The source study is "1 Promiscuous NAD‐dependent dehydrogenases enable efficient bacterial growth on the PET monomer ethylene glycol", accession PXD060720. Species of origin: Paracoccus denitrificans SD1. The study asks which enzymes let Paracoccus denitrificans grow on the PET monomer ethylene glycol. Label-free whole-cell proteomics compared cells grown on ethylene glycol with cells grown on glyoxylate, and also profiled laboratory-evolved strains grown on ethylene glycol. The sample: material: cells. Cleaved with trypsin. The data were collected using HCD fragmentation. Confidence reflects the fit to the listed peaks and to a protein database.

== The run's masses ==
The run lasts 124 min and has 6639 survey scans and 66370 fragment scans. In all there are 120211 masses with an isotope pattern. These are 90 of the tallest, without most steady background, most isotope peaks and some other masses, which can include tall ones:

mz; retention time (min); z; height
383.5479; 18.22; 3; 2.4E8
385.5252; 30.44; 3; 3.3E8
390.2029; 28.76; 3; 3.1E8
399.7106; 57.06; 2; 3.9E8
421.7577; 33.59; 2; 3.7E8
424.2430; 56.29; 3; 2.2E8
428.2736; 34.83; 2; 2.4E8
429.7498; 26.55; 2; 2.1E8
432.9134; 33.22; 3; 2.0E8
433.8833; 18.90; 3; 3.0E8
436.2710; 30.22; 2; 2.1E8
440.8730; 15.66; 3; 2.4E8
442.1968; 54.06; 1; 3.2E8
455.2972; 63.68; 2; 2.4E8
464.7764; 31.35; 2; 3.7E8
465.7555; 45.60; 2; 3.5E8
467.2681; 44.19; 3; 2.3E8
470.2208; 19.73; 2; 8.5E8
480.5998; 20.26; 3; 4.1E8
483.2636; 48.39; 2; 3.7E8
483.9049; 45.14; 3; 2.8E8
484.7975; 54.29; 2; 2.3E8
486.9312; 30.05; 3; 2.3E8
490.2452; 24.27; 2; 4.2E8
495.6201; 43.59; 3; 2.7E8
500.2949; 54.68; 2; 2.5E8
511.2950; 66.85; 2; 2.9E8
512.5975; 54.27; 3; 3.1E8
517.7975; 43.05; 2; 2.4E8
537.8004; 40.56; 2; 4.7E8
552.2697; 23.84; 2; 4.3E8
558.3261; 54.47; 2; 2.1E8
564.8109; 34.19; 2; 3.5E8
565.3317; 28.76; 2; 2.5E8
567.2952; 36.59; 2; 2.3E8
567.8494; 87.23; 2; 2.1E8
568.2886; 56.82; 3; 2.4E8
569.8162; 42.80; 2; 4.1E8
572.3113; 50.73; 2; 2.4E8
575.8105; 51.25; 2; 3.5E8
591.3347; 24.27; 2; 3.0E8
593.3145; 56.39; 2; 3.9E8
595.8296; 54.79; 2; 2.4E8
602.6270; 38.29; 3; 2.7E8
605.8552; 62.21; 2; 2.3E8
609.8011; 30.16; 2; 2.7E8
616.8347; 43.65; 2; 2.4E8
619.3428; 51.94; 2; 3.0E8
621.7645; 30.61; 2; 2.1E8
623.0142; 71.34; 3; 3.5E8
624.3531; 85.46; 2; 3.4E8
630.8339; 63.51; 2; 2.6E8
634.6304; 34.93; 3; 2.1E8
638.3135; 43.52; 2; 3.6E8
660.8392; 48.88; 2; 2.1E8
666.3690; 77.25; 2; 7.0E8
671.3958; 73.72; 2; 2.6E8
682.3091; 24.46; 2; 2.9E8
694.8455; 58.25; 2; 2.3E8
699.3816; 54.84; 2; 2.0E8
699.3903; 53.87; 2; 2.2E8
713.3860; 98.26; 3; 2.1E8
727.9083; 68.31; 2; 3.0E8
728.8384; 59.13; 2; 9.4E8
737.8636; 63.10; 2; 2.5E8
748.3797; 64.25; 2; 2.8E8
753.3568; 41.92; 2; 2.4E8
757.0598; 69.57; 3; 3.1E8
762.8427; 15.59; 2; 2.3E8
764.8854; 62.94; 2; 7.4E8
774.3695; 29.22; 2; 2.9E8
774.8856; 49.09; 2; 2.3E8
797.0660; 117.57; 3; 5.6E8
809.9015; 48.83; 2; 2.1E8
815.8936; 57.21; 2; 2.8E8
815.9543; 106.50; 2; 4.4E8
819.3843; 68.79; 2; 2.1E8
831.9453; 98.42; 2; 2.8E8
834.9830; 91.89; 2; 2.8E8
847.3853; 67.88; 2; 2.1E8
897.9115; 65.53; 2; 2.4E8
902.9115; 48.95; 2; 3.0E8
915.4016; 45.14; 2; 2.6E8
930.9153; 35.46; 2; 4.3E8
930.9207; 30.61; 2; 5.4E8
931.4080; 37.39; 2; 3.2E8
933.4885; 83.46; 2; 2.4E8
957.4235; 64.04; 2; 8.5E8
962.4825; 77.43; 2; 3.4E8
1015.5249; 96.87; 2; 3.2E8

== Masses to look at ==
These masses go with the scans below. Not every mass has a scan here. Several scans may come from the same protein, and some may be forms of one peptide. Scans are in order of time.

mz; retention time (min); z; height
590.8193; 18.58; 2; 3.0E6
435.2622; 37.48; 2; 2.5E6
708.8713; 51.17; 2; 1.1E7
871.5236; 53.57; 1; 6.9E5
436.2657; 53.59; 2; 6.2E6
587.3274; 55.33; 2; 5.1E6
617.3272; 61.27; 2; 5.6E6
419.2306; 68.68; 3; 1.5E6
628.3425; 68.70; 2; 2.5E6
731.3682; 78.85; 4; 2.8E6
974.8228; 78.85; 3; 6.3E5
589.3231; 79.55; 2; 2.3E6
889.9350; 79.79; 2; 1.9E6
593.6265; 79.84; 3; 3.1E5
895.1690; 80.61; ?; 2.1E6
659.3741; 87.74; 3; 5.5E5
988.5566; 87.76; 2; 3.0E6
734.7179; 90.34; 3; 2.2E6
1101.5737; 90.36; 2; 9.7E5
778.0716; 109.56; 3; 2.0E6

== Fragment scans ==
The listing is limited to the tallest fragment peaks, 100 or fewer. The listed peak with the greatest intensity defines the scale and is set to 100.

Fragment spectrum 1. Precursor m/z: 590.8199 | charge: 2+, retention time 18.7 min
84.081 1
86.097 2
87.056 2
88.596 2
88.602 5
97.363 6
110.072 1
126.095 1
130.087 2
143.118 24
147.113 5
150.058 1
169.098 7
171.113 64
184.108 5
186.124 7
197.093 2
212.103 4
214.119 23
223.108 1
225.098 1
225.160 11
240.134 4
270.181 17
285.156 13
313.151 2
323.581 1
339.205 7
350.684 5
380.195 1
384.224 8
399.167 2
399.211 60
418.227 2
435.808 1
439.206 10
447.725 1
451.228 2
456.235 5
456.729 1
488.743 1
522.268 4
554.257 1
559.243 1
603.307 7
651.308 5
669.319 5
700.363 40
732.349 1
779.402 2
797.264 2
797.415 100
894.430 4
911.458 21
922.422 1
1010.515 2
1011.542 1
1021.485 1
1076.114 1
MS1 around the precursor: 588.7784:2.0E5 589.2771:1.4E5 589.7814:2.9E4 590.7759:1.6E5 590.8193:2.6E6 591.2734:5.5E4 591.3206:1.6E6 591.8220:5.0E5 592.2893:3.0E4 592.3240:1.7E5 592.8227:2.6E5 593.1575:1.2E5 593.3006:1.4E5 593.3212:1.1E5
Ranking: {"VAVNPPGQAAEK": "high"}
Peak assignments: 797.42: y8, 171.11: b2, 399.21: y8 2+, 700.36: y7, 143.12: a2, 214.12: internal VN, 911.46: y9, 270.18: b3, 285.16: internal AVN, 384.22: b4, 186.12: internal VN-CO, 603.31: y6, 184.11: internal NP-CO, 350.68: y7 2+, 456.24: y9 2+, 147.11: y1, 894.43: y9-NH3, 212.10: internal NP, 522.27: internal PPGQAA, 779.40: y8-H2O, 130.09: y1-NH3, 87.06: Imm-N, 418.23: y4, 451.23: internal PPGQA, 554.26: internal PGQAAE, 380.20: internal PPGQ, 84.08: Imm-K-NH3

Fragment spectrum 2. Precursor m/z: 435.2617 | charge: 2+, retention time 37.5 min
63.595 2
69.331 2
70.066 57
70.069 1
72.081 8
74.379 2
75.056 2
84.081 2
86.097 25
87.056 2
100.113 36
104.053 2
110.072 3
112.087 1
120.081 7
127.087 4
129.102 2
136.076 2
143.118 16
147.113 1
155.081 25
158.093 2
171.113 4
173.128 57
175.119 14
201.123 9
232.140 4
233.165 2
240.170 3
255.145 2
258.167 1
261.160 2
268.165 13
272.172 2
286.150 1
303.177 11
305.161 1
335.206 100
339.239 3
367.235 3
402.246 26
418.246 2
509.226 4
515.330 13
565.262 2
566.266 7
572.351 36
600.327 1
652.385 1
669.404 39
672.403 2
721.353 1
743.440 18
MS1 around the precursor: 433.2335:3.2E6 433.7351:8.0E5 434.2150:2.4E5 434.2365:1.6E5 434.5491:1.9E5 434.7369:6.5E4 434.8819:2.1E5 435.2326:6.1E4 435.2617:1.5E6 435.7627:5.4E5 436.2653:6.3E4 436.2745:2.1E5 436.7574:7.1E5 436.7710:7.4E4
Ranking: {"SIPGIVAGR": "high"}
Peak assignments: 335.21: y7 2+, 173.13: a2, 70.07: Imm-P, 669.40: y7, 572.35: y6, 402.25: y4, 86.10: Imm-L/I, 155.08: internal PG, 143.12: internal GI-CO, 175.12: y1, 515.33: y5, 268.17: internal IPG, 303.18: y3, 201.12: b2, 72.08: Imm-V, 232.14: y2, 127.09: internal PG-CO, 171.11: internal GI, 367.24: internal PGIV, 158.09: y1-NH3, 112.09: Imm-R-NH3, 286.15: y3-NH3, 258.17: y5 2+

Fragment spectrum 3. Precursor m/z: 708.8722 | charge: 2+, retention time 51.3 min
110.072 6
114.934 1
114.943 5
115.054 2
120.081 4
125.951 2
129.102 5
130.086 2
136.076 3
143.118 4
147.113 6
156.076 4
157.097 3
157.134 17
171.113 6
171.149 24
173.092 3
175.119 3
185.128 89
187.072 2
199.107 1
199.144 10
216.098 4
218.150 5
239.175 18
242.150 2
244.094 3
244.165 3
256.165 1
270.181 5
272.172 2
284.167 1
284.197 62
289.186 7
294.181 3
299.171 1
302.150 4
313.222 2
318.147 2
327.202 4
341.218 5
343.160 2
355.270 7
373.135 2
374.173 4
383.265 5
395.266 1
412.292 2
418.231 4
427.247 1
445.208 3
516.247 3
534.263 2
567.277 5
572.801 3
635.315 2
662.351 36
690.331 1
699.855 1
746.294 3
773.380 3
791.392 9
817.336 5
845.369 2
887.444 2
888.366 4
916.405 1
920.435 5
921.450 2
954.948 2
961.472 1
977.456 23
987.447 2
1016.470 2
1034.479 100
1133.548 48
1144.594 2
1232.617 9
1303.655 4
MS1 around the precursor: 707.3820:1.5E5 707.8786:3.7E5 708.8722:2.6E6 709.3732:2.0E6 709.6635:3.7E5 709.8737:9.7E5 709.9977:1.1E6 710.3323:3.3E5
Ranking: {"IAVVGGEEPFEAAK": "high"}
Peak assignments: 1034.48: y10, 185.13: b2, 284.20: b3, 1133.55: y11, 662.35: y6, 171.15: internal VV-CO, 977.46: y9, 157.13: a2, 199.14: internal VV, 1232.62: y12, 791.39: y7, 355.27: a4, 289.19: y3, 147.11: y1, 171.11: internal AV, 920.44: y8, 129.10: y1-H2O, 567.28: y11 2+, 270.18: internal AVV, 383.27: b4, 218.15: y2, 327.20: internal AVVG, 418.23: y4, 143.12: internal AV-CO, 120.08: Imm-F, 1303.66: y13, 374.17: internal EPF, 445.21: internal PFEA, 244.09: internal GGE, 773.38: y7-H2O, 157.10: internal VG, 516.25: internal PFEAA, 130.09: y1-NH3, 1016.47: y10-H2O, 373.14: internal GGEE, 343.16: internal VGGE, 187.07: internal GE, 256.17: internal VVG

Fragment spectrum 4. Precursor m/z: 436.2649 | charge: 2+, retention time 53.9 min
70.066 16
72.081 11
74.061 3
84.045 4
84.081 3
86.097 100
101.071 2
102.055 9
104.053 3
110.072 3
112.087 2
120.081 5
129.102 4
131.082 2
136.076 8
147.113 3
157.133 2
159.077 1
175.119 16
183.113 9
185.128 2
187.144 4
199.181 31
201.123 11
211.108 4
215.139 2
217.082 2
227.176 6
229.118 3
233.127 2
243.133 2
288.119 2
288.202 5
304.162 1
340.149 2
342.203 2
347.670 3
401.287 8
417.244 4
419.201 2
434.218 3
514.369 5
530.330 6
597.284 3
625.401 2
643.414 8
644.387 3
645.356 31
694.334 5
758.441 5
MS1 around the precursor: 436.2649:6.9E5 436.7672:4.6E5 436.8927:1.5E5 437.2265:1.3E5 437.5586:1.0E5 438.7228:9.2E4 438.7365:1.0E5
Ranking: {"LIDLIER": "high"}
Peak assignments: 86.10: Imm-L/I, 645.36: y5, 199.18: a2, 175.12: y1, 201.12: internal ID-CO, 102.06: Imm-E, 227.18: b2, 530.33: y4, 758.44: y6, 84.05: Imm-E-H2O, 417.24: y3, 229.12: internal ID, 215.14: internal IE-CO, 342.20: b3, 112.09: Imm-R-NH3, 243.13: internal IE, 304.16: y2

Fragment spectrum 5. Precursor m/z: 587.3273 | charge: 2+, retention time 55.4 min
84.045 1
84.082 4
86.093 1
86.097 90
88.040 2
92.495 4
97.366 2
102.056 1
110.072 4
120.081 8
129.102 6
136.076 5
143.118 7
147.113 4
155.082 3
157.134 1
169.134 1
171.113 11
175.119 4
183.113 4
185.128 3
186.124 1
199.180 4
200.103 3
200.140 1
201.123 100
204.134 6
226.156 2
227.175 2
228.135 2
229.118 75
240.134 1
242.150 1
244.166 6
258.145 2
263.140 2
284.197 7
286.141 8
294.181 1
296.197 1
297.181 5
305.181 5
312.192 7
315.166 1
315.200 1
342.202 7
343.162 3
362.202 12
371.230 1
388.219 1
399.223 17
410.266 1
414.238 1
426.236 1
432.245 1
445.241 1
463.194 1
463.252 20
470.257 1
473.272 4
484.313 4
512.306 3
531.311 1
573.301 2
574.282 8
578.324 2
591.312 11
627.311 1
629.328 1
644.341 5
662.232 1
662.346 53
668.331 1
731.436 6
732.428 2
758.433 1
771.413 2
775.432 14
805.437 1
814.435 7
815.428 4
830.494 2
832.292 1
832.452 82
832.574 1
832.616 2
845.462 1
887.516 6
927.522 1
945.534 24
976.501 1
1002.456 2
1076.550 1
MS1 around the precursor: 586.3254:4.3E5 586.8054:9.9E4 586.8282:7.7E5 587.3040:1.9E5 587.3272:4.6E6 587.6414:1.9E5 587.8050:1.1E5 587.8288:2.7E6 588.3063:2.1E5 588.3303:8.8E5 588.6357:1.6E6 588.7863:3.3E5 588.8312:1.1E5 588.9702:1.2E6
Ranking: {"DLLGLAQTGTGK": "medium", "DILGLAQTGTGK": "very low"}
Peak assignments (best match): 201.12: a2, 86.10: Imm-L/I, 832.45: y9, 229.12: b2, 662.35: y7, 945.53: y10, 463.25: y5, 399.22: b4, 775.43: y8, 362.20: y4, 591.31: y6, 171.11: internal LG, 574.28: y6-NH3, 342.20: b3, 814.44: y9-H2O, 143.12: internal LG-CO, 284.20: internal LLG, 204.13: y2, 129.10: y1-H2O, 644.34: y7-H2O, 305.18: y3, 147.11: y1, 484.31: a5, 199.18: internal LL-CO, 473.27: y10 2+, 84.08: Imm-K-NH3, 815.43: y9-NH3, 200.10: internal AQ, 185.13: internal LA, 512.31: b5, 573.30: y6-H2O, 88.04: a1, 578.32: parent-H2O 2+, 227.18: internal LL, 371.23: a4, 84.05: Imm-Q-NH3, 242.15: internal GLA, 927.52: y10-H2O, 388.22: y8 2+, 445.24: y5-H2O, 157.13: internal LA-CO, 186.12: y2-H2O

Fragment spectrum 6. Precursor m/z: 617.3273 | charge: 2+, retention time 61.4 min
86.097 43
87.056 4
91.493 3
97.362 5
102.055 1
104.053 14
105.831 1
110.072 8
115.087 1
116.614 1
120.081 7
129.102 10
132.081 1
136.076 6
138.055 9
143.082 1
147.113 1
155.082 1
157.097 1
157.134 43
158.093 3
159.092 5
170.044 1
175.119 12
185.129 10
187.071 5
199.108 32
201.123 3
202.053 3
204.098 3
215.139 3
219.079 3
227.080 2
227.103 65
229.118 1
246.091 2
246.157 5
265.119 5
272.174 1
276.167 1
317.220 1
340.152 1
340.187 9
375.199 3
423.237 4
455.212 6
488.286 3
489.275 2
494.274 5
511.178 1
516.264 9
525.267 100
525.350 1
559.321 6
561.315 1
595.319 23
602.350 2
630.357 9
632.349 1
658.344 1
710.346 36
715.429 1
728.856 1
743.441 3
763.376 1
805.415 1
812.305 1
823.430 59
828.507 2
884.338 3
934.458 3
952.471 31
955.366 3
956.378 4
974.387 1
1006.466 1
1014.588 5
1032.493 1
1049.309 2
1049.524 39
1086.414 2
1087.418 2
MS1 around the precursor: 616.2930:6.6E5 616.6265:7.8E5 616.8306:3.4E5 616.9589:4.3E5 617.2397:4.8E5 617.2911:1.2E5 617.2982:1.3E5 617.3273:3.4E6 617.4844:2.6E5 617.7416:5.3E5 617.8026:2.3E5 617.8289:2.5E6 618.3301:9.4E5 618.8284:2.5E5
Ranking: {"AIPEIDTAFTR": "high"}
Peak assignments: 525.27: y9 2+, 227.10: internal PE, 823.43: y7, 86.10: Imm-L/I, 157.13: a2, 1049.52: y9, 710.35: y6, 199.11: internal PE-CO, 952.47: y8, 595.32: y5, 175.12: y1, 185.13: b2, 340.19: internal IPE, 516.26: y9-H2O 2+, 120.08: Imm-F, 455.21: internal PEID, 494.27: y4, 423.24: y3, 201.12: internal ID-CO, 934.46: y8-H2O, 158.09: y1-NH3, 276.17: y2, 102.06: Imm-E, 805.42: y7-H2O, 1032.49: y9-NH3, 229.12: internal ID

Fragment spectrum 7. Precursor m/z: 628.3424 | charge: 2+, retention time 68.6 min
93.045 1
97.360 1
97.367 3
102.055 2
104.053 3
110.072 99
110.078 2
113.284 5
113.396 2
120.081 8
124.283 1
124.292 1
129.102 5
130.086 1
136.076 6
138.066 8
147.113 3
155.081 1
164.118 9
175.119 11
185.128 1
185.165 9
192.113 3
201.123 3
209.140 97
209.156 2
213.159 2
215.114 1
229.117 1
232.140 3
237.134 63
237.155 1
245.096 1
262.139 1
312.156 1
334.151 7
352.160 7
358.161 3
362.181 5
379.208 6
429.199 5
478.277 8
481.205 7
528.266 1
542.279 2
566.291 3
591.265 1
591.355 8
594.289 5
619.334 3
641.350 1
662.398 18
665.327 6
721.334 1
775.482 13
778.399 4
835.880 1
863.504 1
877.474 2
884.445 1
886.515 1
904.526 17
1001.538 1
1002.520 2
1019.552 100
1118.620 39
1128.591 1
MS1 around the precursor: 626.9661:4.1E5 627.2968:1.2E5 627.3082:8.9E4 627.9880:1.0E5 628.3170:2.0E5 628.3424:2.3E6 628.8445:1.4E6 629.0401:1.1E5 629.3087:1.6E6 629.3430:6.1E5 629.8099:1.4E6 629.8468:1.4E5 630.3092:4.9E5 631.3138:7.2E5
Ranking: {"HVDELAIVFGR": "high"}
Peak assignments: 1019.55: y9, 110.07: Imm-H, 209.14: a2, 237.13: b2, 1118.62: y10, 662.40: y6, 904.53: y8, 775.48: y7, 175.12: y1, 185.17: internal IV-CO, 478.28: y4, 120.08: Imm-F, 591.36: y5, 334.15: b3-H2O, 481.21: b4, 352.16: b3, 379.21: y3, 665.33: b6, 429.20: internal DELA, 594.29: b5, 362.18: y3-NH3, 778.40: b7, 619.33: parent-H2O 2+, 232.14: y2, 358.16: internal DEL, 566.29: a5, 102.06: Imm-E, 1002.52: y9-NH3, 213.16: internal IV, 877.47: b8, 215.11: y2-NH3, 185.13: internal LA, 1001.54: y9-H2O, 886.52: y8-H2O

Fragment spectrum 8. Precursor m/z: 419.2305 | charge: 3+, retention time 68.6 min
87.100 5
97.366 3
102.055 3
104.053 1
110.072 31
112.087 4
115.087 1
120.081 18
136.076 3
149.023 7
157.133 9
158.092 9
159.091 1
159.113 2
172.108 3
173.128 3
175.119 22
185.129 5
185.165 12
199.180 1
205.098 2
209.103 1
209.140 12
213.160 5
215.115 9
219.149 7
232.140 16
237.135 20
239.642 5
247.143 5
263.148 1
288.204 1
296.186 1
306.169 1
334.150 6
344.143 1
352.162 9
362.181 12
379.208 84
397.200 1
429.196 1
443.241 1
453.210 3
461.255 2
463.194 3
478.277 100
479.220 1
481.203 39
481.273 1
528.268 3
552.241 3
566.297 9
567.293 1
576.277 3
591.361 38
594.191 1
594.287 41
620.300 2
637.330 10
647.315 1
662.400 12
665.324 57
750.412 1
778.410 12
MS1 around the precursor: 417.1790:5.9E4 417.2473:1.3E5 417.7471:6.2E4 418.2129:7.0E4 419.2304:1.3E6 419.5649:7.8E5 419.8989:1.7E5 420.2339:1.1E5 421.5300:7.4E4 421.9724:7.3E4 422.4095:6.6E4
Same neutral mass as scan 7, in a different charge state and at about the same time. Recurring here: scan 7's b6, b7, y1, y2, y3, y4, y5 and y6.
Ranking: {"HVDELAIVFGR": "high"}
Peak assignments: 478.28: y4, 379.21: y3, 665.32: b6, 594.29: b5, 481.20: b4, 591.36: y5, 110.07: Imm-H, 175.12: y1, 237.14: b2, 120.08: Imm-F, 232.14: y2, 362.18: y3-NH3, 185.17: internal IV-CO, 209.14: a2, 662.40: y6, 778.41: b7, 637.33: a6, 157.13: internal LA-CO, 566.30: a5, 215.12: y2-NH3, 352.16: b3, 158.09: y1-NH3, 219.15: internal VF-CO, 334.15: b3-H2O, 185.13: internal LA, 239.64: y4 2+, 213.16: internal IV, 247.14: internal VF, 112.09: Imm-R-NH3, 453.21: a4, 463.19: b4-H2O, 576.28: b5-H2O, 102.06: Imm-E, 461.26: y4-NH3, 205.10: internal FG, 750.41: a7, 429.20: internal DELA, 647.32: b6-H2O, 296.19: y5 2+, 344.14: internal VDE

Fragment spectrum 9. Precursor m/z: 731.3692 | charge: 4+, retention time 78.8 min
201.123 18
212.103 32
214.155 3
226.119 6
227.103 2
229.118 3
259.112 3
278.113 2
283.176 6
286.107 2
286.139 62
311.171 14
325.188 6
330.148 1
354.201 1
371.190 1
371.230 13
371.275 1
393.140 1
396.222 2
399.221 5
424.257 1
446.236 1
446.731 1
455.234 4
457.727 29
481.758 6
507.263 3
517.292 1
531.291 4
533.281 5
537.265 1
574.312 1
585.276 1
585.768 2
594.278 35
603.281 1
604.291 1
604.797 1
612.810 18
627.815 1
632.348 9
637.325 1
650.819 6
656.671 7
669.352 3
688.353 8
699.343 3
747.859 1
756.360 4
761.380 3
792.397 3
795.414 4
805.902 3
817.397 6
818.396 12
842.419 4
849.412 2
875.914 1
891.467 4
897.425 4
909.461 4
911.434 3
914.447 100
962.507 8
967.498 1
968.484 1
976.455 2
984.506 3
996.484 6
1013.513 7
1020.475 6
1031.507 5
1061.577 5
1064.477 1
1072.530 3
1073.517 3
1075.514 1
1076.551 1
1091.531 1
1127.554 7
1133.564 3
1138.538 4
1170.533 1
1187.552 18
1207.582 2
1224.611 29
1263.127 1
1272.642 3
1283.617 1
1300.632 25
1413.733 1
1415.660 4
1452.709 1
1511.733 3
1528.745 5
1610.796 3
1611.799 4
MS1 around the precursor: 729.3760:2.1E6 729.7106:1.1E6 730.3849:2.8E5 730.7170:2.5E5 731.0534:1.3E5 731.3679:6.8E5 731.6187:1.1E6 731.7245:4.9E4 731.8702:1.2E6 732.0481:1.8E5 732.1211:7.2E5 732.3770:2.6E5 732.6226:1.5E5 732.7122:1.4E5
Ranking: {"GLDIPQVAHVYNYDLPNVPENYVHR": "high"}
Peak assignments: 914.45: y7, 286.14: b3, 212.10: internal PN, 1224.61: y10, 457.73: y7 2+, 612.81: y10 2+, 201.12: internal LD-CO, 311.17: internal PNV, 371.23: a4, 632.35: internal PQVAHV, 688.35: y5, 1127.55: y9, 1013.51: y8, 817.40: y6, 996.48: y16 2+, 226.12: internal PQ, 325.19: internal PQV, 533.28: internal PQVAH, 399.22: b4, 897.43: y7-NH3, 507.26: y8 2+, 229.12: internal LD, 669.35: y11 2+, 1207.58: y10-NH3, 396.22: internal PQVA, 278.11: internal YN, 227.10: internal PE, 574.31: y4, 604.80: y10-NH3 2+ 13C, 604.29: y10-NH3 2+, 393.14: internal NYD, 603.28: internal PENYV, 1091.53: y18-H2O 2+, 537.27: internal PNVPE, 424.26: internal LPNV, 1452.71: y12

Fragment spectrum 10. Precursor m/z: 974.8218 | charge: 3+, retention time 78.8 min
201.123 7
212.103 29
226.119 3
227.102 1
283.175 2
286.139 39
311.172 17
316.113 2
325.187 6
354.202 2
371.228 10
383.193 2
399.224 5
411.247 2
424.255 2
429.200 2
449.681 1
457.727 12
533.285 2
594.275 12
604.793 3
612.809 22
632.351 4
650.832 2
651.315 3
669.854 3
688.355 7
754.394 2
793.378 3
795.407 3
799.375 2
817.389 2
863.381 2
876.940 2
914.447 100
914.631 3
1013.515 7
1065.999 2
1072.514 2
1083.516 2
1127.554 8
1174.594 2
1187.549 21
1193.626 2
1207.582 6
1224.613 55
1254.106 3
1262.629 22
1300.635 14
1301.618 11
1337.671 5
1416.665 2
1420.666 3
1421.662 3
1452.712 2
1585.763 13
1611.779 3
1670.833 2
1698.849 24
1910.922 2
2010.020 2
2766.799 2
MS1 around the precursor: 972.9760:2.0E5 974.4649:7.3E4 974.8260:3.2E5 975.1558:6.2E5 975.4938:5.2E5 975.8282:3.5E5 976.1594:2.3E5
The same neutral mass as scan 9, at another charge and at about the same time. Shared peaks include that scan's y6, y7, y7 2+, y8, y9, y10, y10 2+ and y12.
Ranking: {"GLDIPQVAHVYNYDLPNVPENYVHR": "high"}
Peak assignments: 914.45: y7, 1224.61: y10, 286.14: b3, 212.10: internal PN, 1698.85: b15, 612.81: y10 2+, 1262.63: y21 2+, 311.17: internal PNV, 1585.76: b14, 457.73: y7 2+, 371.23: a4, 1127.55: y9, 1013.52: y8, 688.36: y5, 1207.58: y10-NH3, 325.19: internal PQV, 399.22: b4, 632.35: internal PQVAHV, 1254.11: y21-NH3 2+, 793.38: b14 2+, 226.12: internal PQ, 1193.63: b11, 411.25: y3, 817.39: y6, 424.26: internal LPNV, 1452.71: y12, 799.38: y6-H2O, 533.29: internal PQVAH, 227.10: internal PE

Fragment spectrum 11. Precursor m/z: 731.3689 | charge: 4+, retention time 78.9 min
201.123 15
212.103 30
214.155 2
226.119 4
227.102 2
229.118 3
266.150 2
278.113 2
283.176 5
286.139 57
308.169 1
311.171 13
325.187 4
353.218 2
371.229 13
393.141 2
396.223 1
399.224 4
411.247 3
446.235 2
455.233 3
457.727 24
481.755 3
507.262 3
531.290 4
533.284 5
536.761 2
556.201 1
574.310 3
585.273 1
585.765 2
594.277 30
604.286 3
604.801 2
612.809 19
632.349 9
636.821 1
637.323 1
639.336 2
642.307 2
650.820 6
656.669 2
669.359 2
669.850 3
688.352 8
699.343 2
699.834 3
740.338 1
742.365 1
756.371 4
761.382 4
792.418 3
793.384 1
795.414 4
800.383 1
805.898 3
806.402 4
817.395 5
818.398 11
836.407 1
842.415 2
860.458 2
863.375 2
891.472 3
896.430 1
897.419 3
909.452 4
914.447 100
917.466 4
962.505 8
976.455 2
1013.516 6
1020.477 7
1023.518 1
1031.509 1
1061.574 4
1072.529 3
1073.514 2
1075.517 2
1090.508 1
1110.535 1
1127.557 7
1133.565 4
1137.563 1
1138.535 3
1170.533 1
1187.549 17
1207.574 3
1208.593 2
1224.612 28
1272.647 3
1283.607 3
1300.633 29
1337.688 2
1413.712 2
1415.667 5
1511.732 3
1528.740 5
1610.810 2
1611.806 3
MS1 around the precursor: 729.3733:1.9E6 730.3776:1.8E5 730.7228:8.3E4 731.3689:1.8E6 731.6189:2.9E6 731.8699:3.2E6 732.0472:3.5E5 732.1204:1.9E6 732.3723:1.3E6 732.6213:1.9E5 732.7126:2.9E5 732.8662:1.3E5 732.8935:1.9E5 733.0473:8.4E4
The same precursor as scan 9 and at about the same time. Recurring here: that scan's y6, y7, y7 2+, y8, y8 2+, y9, y10 and y10 2+.
Ranking: {"GLDIPQVAHVYNYDLPNVPENYVHR": "fairly high"}
Peak assignments: 914.45: y7, 286.14: b3, 212.10: internal PN, 1224.61: y10, 457.73: y7 2+, 612.81: y10 2+, 201.12: internal LD-CO, 311.17: internal PNV, 371.23: a4, 632.35: internal PQVAHV, 688.35: y5, 1127.56: y9, 1013.52: y8, 817.40: y6, 533.28: internal PQVAH, 226.12: internal PQ, 399.22: b4, 325.19: internal PQV, 411.25: y3, 897.42: y7-NH3, 229.12: internal LD, 507.26: y8 2+, 1207.57: y10-NH3, 574.31: y4, 278.11: internal YN, 393.14: internal NYD, 1337.69: y11, 227.10: internal PE, 740.34: internal PENYVH, 396.22: internal PQVA, 896.43: y7-H2O, 556.20: internal YNYD, 793.38: b14 2+, 308.17: internal VAH, 1110.54: y9-NH3

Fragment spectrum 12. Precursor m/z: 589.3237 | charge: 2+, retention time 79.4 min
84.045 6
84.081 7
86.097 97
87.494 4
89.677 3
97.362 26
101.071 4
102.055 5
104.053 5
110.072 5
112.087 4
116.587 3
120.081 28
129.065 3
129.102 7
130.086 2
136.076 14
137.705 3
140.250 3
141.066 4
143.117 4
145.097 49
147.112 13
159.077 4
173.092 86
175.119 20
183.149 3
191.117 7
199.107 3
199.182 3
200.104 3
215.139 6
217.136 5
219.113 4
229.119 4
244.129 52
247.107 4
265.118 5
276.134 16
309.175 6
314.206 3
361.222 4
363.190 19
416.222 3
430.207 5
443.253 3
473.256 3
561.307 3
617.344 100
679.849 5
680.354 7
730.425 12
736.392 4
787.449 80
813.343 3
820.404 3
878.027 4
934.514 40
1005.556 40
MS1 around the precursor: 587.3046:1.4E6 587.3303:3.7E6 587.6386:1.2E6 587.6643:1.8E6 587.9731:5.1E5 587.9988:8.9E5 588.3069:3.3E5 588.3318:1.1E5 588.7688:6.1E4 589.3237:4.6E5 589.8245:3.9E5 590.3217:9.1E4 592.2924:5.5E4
Ranking: {"TAAFGLPMLTR": "high"}
Peak assignments: 617.34: y5, 86.10: Imm-L/I, 173.09: b2, 787.45: y7, 244.13: b3, 145.10: a2, 934.51: y8, 1005.56: y9, 120.08: Imm-F, 175.12: y1, 276.13: internal AFG, 730.43: y6, 191.12: internal AF-CO, 309.18: y5 2+, 215.14: internal LT, 430.21: b5-H2O, 104.05: Imm-M, 112.09: Imm-R-NH3, 219.11: internal AF, 561.31: b6

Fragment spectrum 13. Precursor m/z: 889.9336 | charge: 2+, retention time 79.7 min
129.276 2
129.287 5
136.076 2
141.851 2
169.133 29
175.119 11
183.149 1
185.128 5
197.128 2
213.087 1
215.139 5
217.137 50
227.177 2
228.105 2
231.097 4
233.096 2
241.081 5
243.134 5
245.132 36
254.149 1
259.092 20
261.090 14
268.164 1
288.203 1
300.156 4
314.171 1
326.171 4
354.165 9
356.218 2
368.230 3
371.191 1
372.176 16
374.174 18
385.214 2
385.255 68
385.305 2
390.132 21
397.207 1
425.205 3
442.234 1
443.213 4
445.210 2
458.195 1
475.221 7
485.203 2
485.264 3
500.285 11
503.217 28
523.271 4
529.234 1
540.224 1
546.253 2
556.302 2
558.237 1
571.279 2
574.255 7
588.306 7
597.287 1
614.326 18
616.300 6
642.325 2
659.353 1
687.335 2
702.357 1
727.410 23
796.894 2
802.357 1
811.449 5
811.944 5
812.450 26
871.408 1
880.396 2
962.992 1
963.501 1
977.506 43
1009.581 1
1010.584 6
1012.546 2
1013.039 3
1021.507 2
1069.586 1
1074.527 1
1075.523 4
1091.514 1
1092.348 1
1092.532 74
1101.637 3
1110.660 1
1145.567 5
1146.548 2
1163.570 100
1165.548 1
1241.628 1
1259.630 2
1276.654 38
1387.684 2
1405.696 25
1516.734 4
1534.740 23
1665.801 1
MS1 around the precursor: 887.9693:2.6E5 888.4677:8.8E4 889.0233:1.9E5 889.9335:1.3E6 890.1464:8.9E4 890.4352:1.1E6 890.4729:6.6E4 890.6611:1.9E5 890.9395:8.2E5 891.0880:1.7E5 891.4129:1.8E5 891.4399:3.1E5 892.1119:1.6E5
Ranking: {"LMEELADSYLNDPLR": "high"}
Peak assignments: 1163.57: y10, 1092.53: y9, 385.26: y3, 217.14: a2, 977.51: y8, 1276.65: y11, 245.13: b2, 503.22: b4, 1405.70: y12, 727.41: y6, 1534.74: y13, 390.13: internal MEE, 259.09: internal EE, 614.33: y5, 374.17: b3, 372.18: internal EEL, 261.09: internal ME, 500.29: y4, 175.12: y1, 354.17: internal EEL-H2O, 475.22: a4, 588.31: a5, 616.30: b5, 1145.57: y10-H2O, 215.14: internal EL-CO, 243.13: internal EL, 185.13: internal LA, 241.08: internal EE-H2O, 1516.73: y13-H2O, 443.21: internal EELA, 231.10: internal EE-CO, 326.17: internal DPL, 300.16: internal LAD, 368.23: y3-NH3, 136.08: Imm-Y, 485.20: b4-H2O, 1146.55: y10-NH3, 233.10: internal ME-CO, 1387.68: y12-H2O, 687.34: b6, 1259.63: y11-NH3, 1165.55: b10, 802.36: b7, 314.17: internal ELA, 1074.53: y9-H2O, 288.20: y2, 213.09: internal DP

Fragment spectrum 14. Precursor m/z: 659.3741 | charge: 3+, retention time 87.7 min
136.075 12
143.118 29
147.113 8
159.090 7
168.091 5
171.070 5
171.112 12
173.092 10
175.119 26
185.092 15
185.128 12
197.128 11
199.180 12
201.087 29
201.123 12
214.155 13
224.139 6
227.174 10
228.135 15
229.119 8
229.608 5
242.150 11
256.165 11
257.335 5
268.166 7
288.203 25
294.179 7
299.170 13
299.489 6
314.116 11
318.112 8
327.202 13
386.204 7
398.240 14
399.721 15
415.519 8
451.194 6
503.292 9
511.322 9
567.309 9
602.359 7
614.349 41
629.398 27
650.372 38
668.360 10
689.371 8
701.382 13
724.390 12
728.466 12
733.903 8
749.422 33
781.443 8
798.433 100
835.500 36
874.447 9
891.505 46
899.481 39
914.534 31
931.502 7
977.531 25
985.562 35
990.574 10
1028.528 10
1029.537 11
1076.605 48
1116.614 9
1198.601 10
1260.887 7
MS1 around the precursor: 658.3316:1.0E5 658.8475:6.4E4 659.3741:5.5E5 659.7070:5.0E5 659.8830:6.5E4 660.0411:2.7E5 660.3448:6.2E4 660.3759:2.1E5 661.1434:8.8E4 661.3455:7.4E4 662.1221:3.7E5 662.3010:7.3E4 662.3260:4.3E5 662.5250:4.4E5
Ranking: {"VAINLPGLGIETPSPIQEK": "high"}
Peak assignments: 798.43: y7, 614.35: y5, 899.48: y8, 835.50: b9, 143.12: a2, 399.72: y7 2+, 228.14: internal GLG, 398.24: b4, 299.17: internal AIN, 701.38: y6, 171.11: b2, 724.39: y14-H2O 2+, 1029.54: y9 13C, 1028.53: y9, 567.31: internal PGLGIE, 511.32: b5, 147.11: y1, 268.17: internal LPG, 386.20: y3-H2O

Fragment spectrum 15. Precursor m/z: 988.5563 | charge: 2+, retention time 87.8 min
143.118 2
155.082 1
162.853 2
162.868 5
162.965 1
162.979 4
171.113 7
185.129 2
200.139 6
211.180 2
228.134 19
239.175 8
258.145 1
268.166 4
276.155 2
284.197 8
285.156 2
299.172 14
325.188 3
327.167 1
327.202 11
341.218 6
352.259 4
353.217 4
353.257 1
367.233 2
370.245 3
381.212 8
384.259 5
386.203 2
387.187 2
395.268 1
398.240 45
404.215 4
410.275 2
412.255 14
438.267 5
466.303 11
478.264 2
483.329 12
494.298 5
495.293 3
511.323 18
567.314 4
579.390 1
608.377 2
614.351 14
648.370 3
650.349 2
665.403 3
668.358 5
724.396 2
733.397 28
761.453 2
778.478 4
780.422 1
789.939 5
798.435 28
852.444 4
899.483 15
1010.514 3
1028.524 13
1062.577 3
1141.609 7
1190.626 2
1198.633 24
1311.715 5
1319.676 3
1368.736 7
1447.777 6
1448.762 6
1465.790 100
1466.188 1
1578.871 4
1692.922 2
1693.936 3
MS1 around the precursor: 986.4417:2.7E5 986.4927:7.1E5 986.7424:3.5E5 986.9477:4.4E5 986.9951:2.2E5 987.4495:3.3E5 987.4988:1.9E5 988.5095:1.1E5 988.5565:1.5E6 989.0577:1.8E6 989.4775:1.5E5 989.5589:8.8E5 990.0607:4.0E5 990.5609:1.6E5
The same neutral mass as scan 14, at another charge and at about the same time. Shared peaks include scan 14's b2, b4, b5, y5, y7, y8 and y9.
Ranking: {"VAINLPGLGIETPSPIQEK": "high"}
Peak assignments: 1465.79: y14, 398.24: b4, 798.44: y7, 733.40: y14 2+, 1198.63: y11, 228.13: internal IN, 511.32: b5, 899.48: y8, 412.26: internal AINL, 299.17: internal AIN, 614.35: y5, 1028.52: y9, 483.33: a5, 284.20: b3, 381.21: b4-NH3, 1368.74: y13, 171.11: b2, 1141.61: y10, 200.14: internal IN-CO, 341.22: internal INL, 1448.76: y14-NH3, 1447.78: y14-H2O, 789.94: y15 2+, 494.30: b5-NH3, 1311.72: y12, 567.31: internal PGLGIE, 778.48: b8, 268.17: internal LPG, 1578.87: y15, 404.22: y3, 665.40: b7, 1693.94: y16 13C, 1010.51: y9-H2O, 325.19: internal NLP, 370.25: a4, 648.37: b7-NH3, 387.19: y3-NH3, 1692.92: y16, 143.12: a2, 386.20: y3-H2O, 185.13: internal AI, 724.40: y14-H2O 2+, 276.16: y2, 608.38: b6, 761.45: b8-NH3, 780.42: y7-H2O, 155.08: internal PG, 258.15: y2-H2O

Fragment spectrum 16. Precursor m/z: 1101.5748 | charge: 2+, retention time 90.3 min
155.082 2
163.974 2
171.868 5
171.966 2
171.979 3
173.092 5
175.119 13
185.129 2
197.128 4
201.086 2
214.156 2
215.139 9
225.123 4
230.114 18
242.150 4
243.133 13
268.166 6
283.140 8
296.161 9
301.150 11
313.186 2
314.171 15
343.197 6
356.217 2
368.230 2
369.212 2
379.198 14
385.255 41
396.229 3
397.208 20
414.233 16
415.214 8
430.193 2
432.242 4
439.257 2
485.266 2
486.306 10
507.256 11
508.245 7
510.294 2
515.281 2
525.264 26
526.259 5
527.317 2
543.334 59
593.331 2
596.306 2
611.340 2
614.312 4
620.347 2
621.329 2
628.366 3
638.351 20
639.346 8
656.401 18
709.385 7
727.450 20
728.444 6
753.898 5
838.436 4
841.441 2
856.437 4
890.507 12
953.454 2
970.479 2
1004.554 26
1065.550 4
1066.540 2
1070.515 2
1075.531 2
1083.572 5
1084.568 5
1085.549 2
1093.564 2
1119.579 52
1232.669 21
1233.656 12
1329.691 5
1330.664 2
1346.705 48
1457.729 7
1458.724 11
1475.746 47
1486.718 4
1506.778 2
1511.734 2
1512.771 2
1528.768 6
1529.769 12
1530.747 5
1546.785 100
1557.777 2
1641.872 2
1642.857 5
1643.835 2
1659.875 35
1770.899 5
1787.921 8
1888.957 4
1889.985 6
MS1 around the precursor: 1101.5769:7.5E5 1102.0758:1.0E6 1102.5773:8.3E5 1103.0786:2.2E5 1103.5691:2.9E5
Ranking: {"ELATQIAENIDNYAIGTPIR": "high"}
Peak assignments: 1546.79: y14, 543.33: y5, 1119.58: y10, 1346.71: y12, 1475.75: y13, 385.26: y3, 1659.88: y15, 1004.55: y9, 525.26: b5-H2O, 1232.67: y11, 638.35: b6-H2O, 397.21: b4-H2O, 727.45: y7, 656.40: y6, 230.11: internal TQ, 414.23: internal LATQ, 314.17: b3, 175.12: y1, 243.13: b2, 890.51: y8, 1529.77: y14-NH3, 301.15: internal ATQ, 1458.72: y13-NH3, 486.31: y4, 296.16: b3-H2O, 215.14: a2, 283.14: internal ATQ-H2O, 1787.92: y16, 639.35: b6-NH3, 415.21: b4, 709.39: b7-H2O, 1457.73: y13-H2O, 1528.77: y14-H2O, 343.20: internal TQI, 173.09: internal AT, 526.26: b5-NH3, 1642.86: y15-NH3, 1084.57: b10 13C, 1329.69: y12-NH3, 1770.90: y16-NH3, 1083.57: b10, 1888.96: y17, 1065.55: b10-H2O, 838.44: b8-H2O, 242.15: internal QI, 225.12: b2-H2O, 856.44: b8, 970.48: b9, 368.23: y3-NH3, 1641.87: y15-H2O, 185.13: internal LA, 369.21: internal IGTP, 1066.54: b10-NH3, 313.19: internal QIA, 214.16: internal QI-CO, 953.45: b9-NH3, 155.08: internal AT-H2O, 201.09: internal AE

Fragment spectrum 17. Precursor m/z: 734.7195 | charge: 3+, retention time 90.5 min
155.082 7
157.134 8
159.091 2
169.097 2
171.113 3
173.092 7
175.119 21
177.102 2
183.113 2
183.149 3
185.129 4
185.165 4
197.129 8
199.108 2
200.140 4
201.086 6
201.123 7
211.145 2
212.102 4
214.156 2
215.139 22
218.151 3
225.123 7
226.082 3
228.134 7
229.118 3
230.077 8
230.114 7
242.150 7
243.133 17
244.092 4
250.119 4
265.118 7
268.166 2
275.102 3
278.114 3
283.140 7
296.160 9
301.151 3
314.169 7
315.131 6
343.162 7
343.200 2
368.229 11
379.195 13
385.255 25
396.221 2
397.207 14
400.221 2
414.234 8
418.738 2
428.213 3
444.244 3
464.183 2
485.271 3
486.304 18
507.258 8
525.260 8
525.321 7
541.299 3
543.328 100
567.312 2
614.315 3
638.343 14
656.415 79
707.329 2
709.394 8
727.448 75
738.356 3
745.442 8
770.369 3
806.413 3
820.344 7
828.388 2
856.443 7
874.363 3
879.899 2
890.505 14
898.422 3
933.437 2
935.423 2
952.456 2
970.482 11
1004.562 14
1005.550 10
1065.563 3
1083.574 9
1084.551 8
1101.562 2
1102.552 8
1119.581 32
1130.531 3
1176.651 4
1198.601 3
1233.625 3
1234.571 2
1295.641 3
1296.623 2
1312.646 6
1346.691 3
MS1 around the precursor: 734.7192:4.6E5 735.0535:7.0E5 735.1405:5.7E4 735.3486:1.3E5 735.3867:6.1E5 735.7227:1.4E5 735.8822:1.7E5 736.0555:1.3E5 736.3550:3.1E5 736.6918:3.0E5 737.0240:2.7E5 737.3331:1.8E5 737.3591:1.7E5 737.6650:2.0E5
The same neutral mass as scan 16, in a different charge state and at about the same time. Recurring here: scan 16's y4, y5, y6, y7, y8, y9, y10 and y12.
Ranking: {"ELATQIAENIDNYAIGTPIR": "high"}
Peak assignments: 543.33: y5, 656.42: y6, 727.45: y7, 1119.58: y10, 385.26: y3, 215.14: a2, 175.12: y1, 486.30: y4, 243.13: b2, 1004.56: y9, 890.51: y8, 638.34: b6-H2O, 397.21: b4-H2O, 970.48: b9, 368.23: y3-NH3, 296.16: b3-H2O, 1083.57: b10, 230.08: internal DN, 1102.55: y10-NH3, 525.26: b5-H2O, 157.13: internal LA-CO, 414.23: internal LATQ, 709.39: b7-H2O, 201.12: internal ID-CO, 242.15: internal QI, 228.13: internal NI, 525.32: y5-H2O, 173.09: internal AT, 856.44: b8, 155.08: internal AT-H2O, 343.16: internal NID, 283.14: internal ATQ-H2O, 230.11: internal TQ, 314.17: b3, 225.12: b2-H2O, 1312.65: b12, 315.13: internal AEN, 201.09: internal AE, 250.12: internal NY-CO, 212.10: internal TQ-H2O, 244.09: internal EN, 200.14: internal NI-CO, 185.13: internal LA, 1346.69: y12, 229.12: internal ID, 1065.56: b10-H2O, 226.08: internal EN-H2O, 1198.60: b11, 301.15: internal ATQ, 183.15: internal PI-CO, 428.21: internal IAEN, 278.11: internal NY, 171.11: internal IG, 211.15: internal PI, 343.20: internal TQI, 214.16: internal QI-CO, 199.11: internal TP, 952.46: b9-H2O, 1101.56: y10-H2O

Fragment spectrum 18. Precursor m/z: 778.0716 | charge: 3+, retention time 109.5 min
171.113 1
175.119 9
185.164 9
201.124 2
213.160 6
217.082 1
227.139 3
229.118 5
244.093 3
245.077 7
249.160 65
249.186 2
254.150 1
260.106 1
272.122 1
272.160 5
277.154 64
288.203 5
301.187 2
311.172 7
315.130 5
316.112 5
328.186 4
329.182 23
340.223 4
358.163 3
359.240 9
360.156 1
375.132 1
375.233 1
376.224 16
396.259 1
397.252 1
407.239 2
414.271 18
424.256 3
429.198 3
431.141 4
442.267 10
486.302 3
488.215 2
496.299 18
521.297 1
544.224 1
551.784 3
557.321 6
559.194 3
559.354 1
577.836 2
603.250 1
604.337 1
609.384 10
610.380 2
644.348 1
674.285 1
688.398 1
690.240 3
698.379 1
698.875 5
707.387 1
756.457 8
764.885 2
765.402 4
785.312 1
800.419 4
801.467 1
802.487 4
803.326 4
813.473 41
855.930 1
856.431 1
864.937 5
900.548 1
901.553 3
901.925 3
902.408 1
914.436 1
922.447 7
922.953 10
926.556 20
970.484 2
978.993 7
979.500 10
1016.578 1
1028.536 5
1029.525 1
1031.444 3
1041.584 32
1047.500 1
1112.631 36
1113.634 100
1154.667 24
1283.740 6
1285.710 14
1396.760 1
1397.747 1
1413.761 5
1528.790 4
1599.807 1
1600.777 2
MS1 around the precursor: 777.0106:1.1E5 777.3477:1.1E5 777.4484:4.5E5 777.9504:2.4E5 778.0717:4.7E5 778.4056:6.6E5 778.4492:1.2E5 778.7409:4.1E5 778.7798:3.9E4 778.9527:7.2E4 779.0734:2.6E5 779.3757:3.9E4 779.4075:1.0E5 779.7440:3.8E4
Ranking: {"YLVLDEADQMLDIGFIHALR": "high"}
Peak assignments: 249.16: a2, 277.15: b2, 813.47: y7, 1041.58: y9, 1154.67: y10, 926.56: y8, 496.30: y4, 376.22: b3, 1285.71: y11, 922.95: y16 2+ 13C, 979.50: y17 2+ 13C, 609.38: y5, 359.24: y3, 185.16: internal LV-CO, 175.12: y1, 756.46: y6, 978.99: y17 2+, 922.45: y16 2+, 245.08: internal DE, 213.16: internal LV, 1028.54: y18 2+, 315.13: internal ADQ, 316.11: internal DEA, 229.12: internal LD, 1413.76: y12, 698.88: y12-NH3 2+, 288.20: y2, 864.94: y15 2+, 1528.79: y13, 328.19: internal VLD, 431.14: internal DEAD, 800.42: y14 2+, 244.09: internal DQ, 429.20: internal LDEA, 358.16: internal LDE, 201.12: internal LD-CO, 970.48: y17-NH3 2+, 407.24: y7 2+, 577.84: y10 2+, 488.22: internal DQML, 1047.50: b9, 856.43: y15-NH3 2+, 604.34: b5, 171.11: internal IG, 707.39: y12 2+, 698.38: y12-H2O 2+, 521.30: y9 2+, 260.11: internal QM, 360.16: internal MLD, 375.13: internal DQM, 217.08: internal DE-CO, 855.93: y15-H2O 2+
Likely interfering peptide: TGLGIPDVLEAIVTR [z=2] - 272.16: b3, 329.18: b4, 375.23: y3, 442.27: b5, 559.35: y5, 688.40: y6, 900.55: y8, 1112.63: y10

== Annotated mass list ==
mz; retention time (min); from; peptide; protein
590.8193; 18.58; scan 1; VAVNPPGQAAEK; DEAD/DEAH box helicase domain protein (A1B2U6)
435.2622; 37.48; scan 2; SIPGIVAGR; DEAD/DEAH box helicase domain protein (A1B2U6)
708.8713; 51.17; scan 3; IAVVGGEEPFEAAK; DEAD/DEAH box helicase domain protein (A1B2U6)
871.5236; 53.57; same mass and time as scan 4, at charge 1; LIDLIER; DEAD/DEAH box helicase domain protein (A1B2U6)
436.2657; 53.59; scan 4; LIDLIER; DEAD/DEAH box helicase domain protein (A1B2U6)
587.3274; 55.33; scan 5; DLLGLAQTGTGK (I or L uncertain); DEAD/DEAH box helicase domain protein (A1B2U6)
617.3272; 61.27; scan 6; AIPEIDTAFTR; DEAD/DEAH box helicase domain protein (A1B2U6)
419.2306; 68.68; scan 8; HVDELAIVFGR; DEAD/DEAH box helicase domain protein (A1B2U6)
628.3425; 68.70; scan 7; HVDELAIVFGR; DEAD/DEAH box helicase domain protein (A1B2U6)
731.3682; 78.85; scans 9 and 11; GLDIPQVAHVYNYDLPNVPENYVHR; DEAD/DEAH box helicase domain protein (A1B2U6)
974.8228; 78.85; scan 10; GLDIPQVAHVYNYDLPNVPENYVHR; DEAD/DEAH box helicase domain protein (A1B2U6)
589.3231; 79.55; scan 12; TAAFGLPMLTR; DEAD/DEAH box helicase domain protein (A1B2U6)
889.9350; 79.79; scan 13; LMEELADSYLNDPLR; DEAD/DEAH box helicase domain protein (A1B2U6)
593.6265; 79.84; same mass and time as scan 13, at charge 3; LMEELADSYLNDPLR; DEAD/DEAH box helicase domain protein (A1B2U6)
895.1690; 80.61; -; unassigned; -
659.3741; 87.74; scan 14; VAINLPGLGIETPSPIQEK; DEAD/DEAH box helicase domain protein (A1B2U6)
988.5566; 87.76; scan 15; VAINLPGLGIETPSPIQEK; DEAD/DEAH box helicase domain protein (A1B2U6)
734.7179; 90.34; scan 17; ELATQIAENIDNYAIGTPIR; DEAD/DEAH box helicase domain protein (A1B2U6)
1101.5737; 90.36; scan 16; ELATQIAENIDNYAIGTPIR; DEAD/DEAH box helicase domain protein (A1B2U6)
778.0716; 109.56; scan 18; YLVLDEADQMLDIGFIHALR; DEAD/DEAH box helicase domain protein (A1B2U6)

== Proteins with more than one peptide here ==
- Scans 1, 2, 3, 4, 5, 6, 7, 8, 9, 10, 11, 12, 13, 14, 15, 16, 17 and 18: 13 peptides of DEAD/DEAH box helicase domain protein (Pden_1743, A1B2U6). These scans cover residues 61-71, 78-128, 151-170, 201-207, 217-236, 258-284, 308-318, 373-397 and 433-446 of its 479 residues.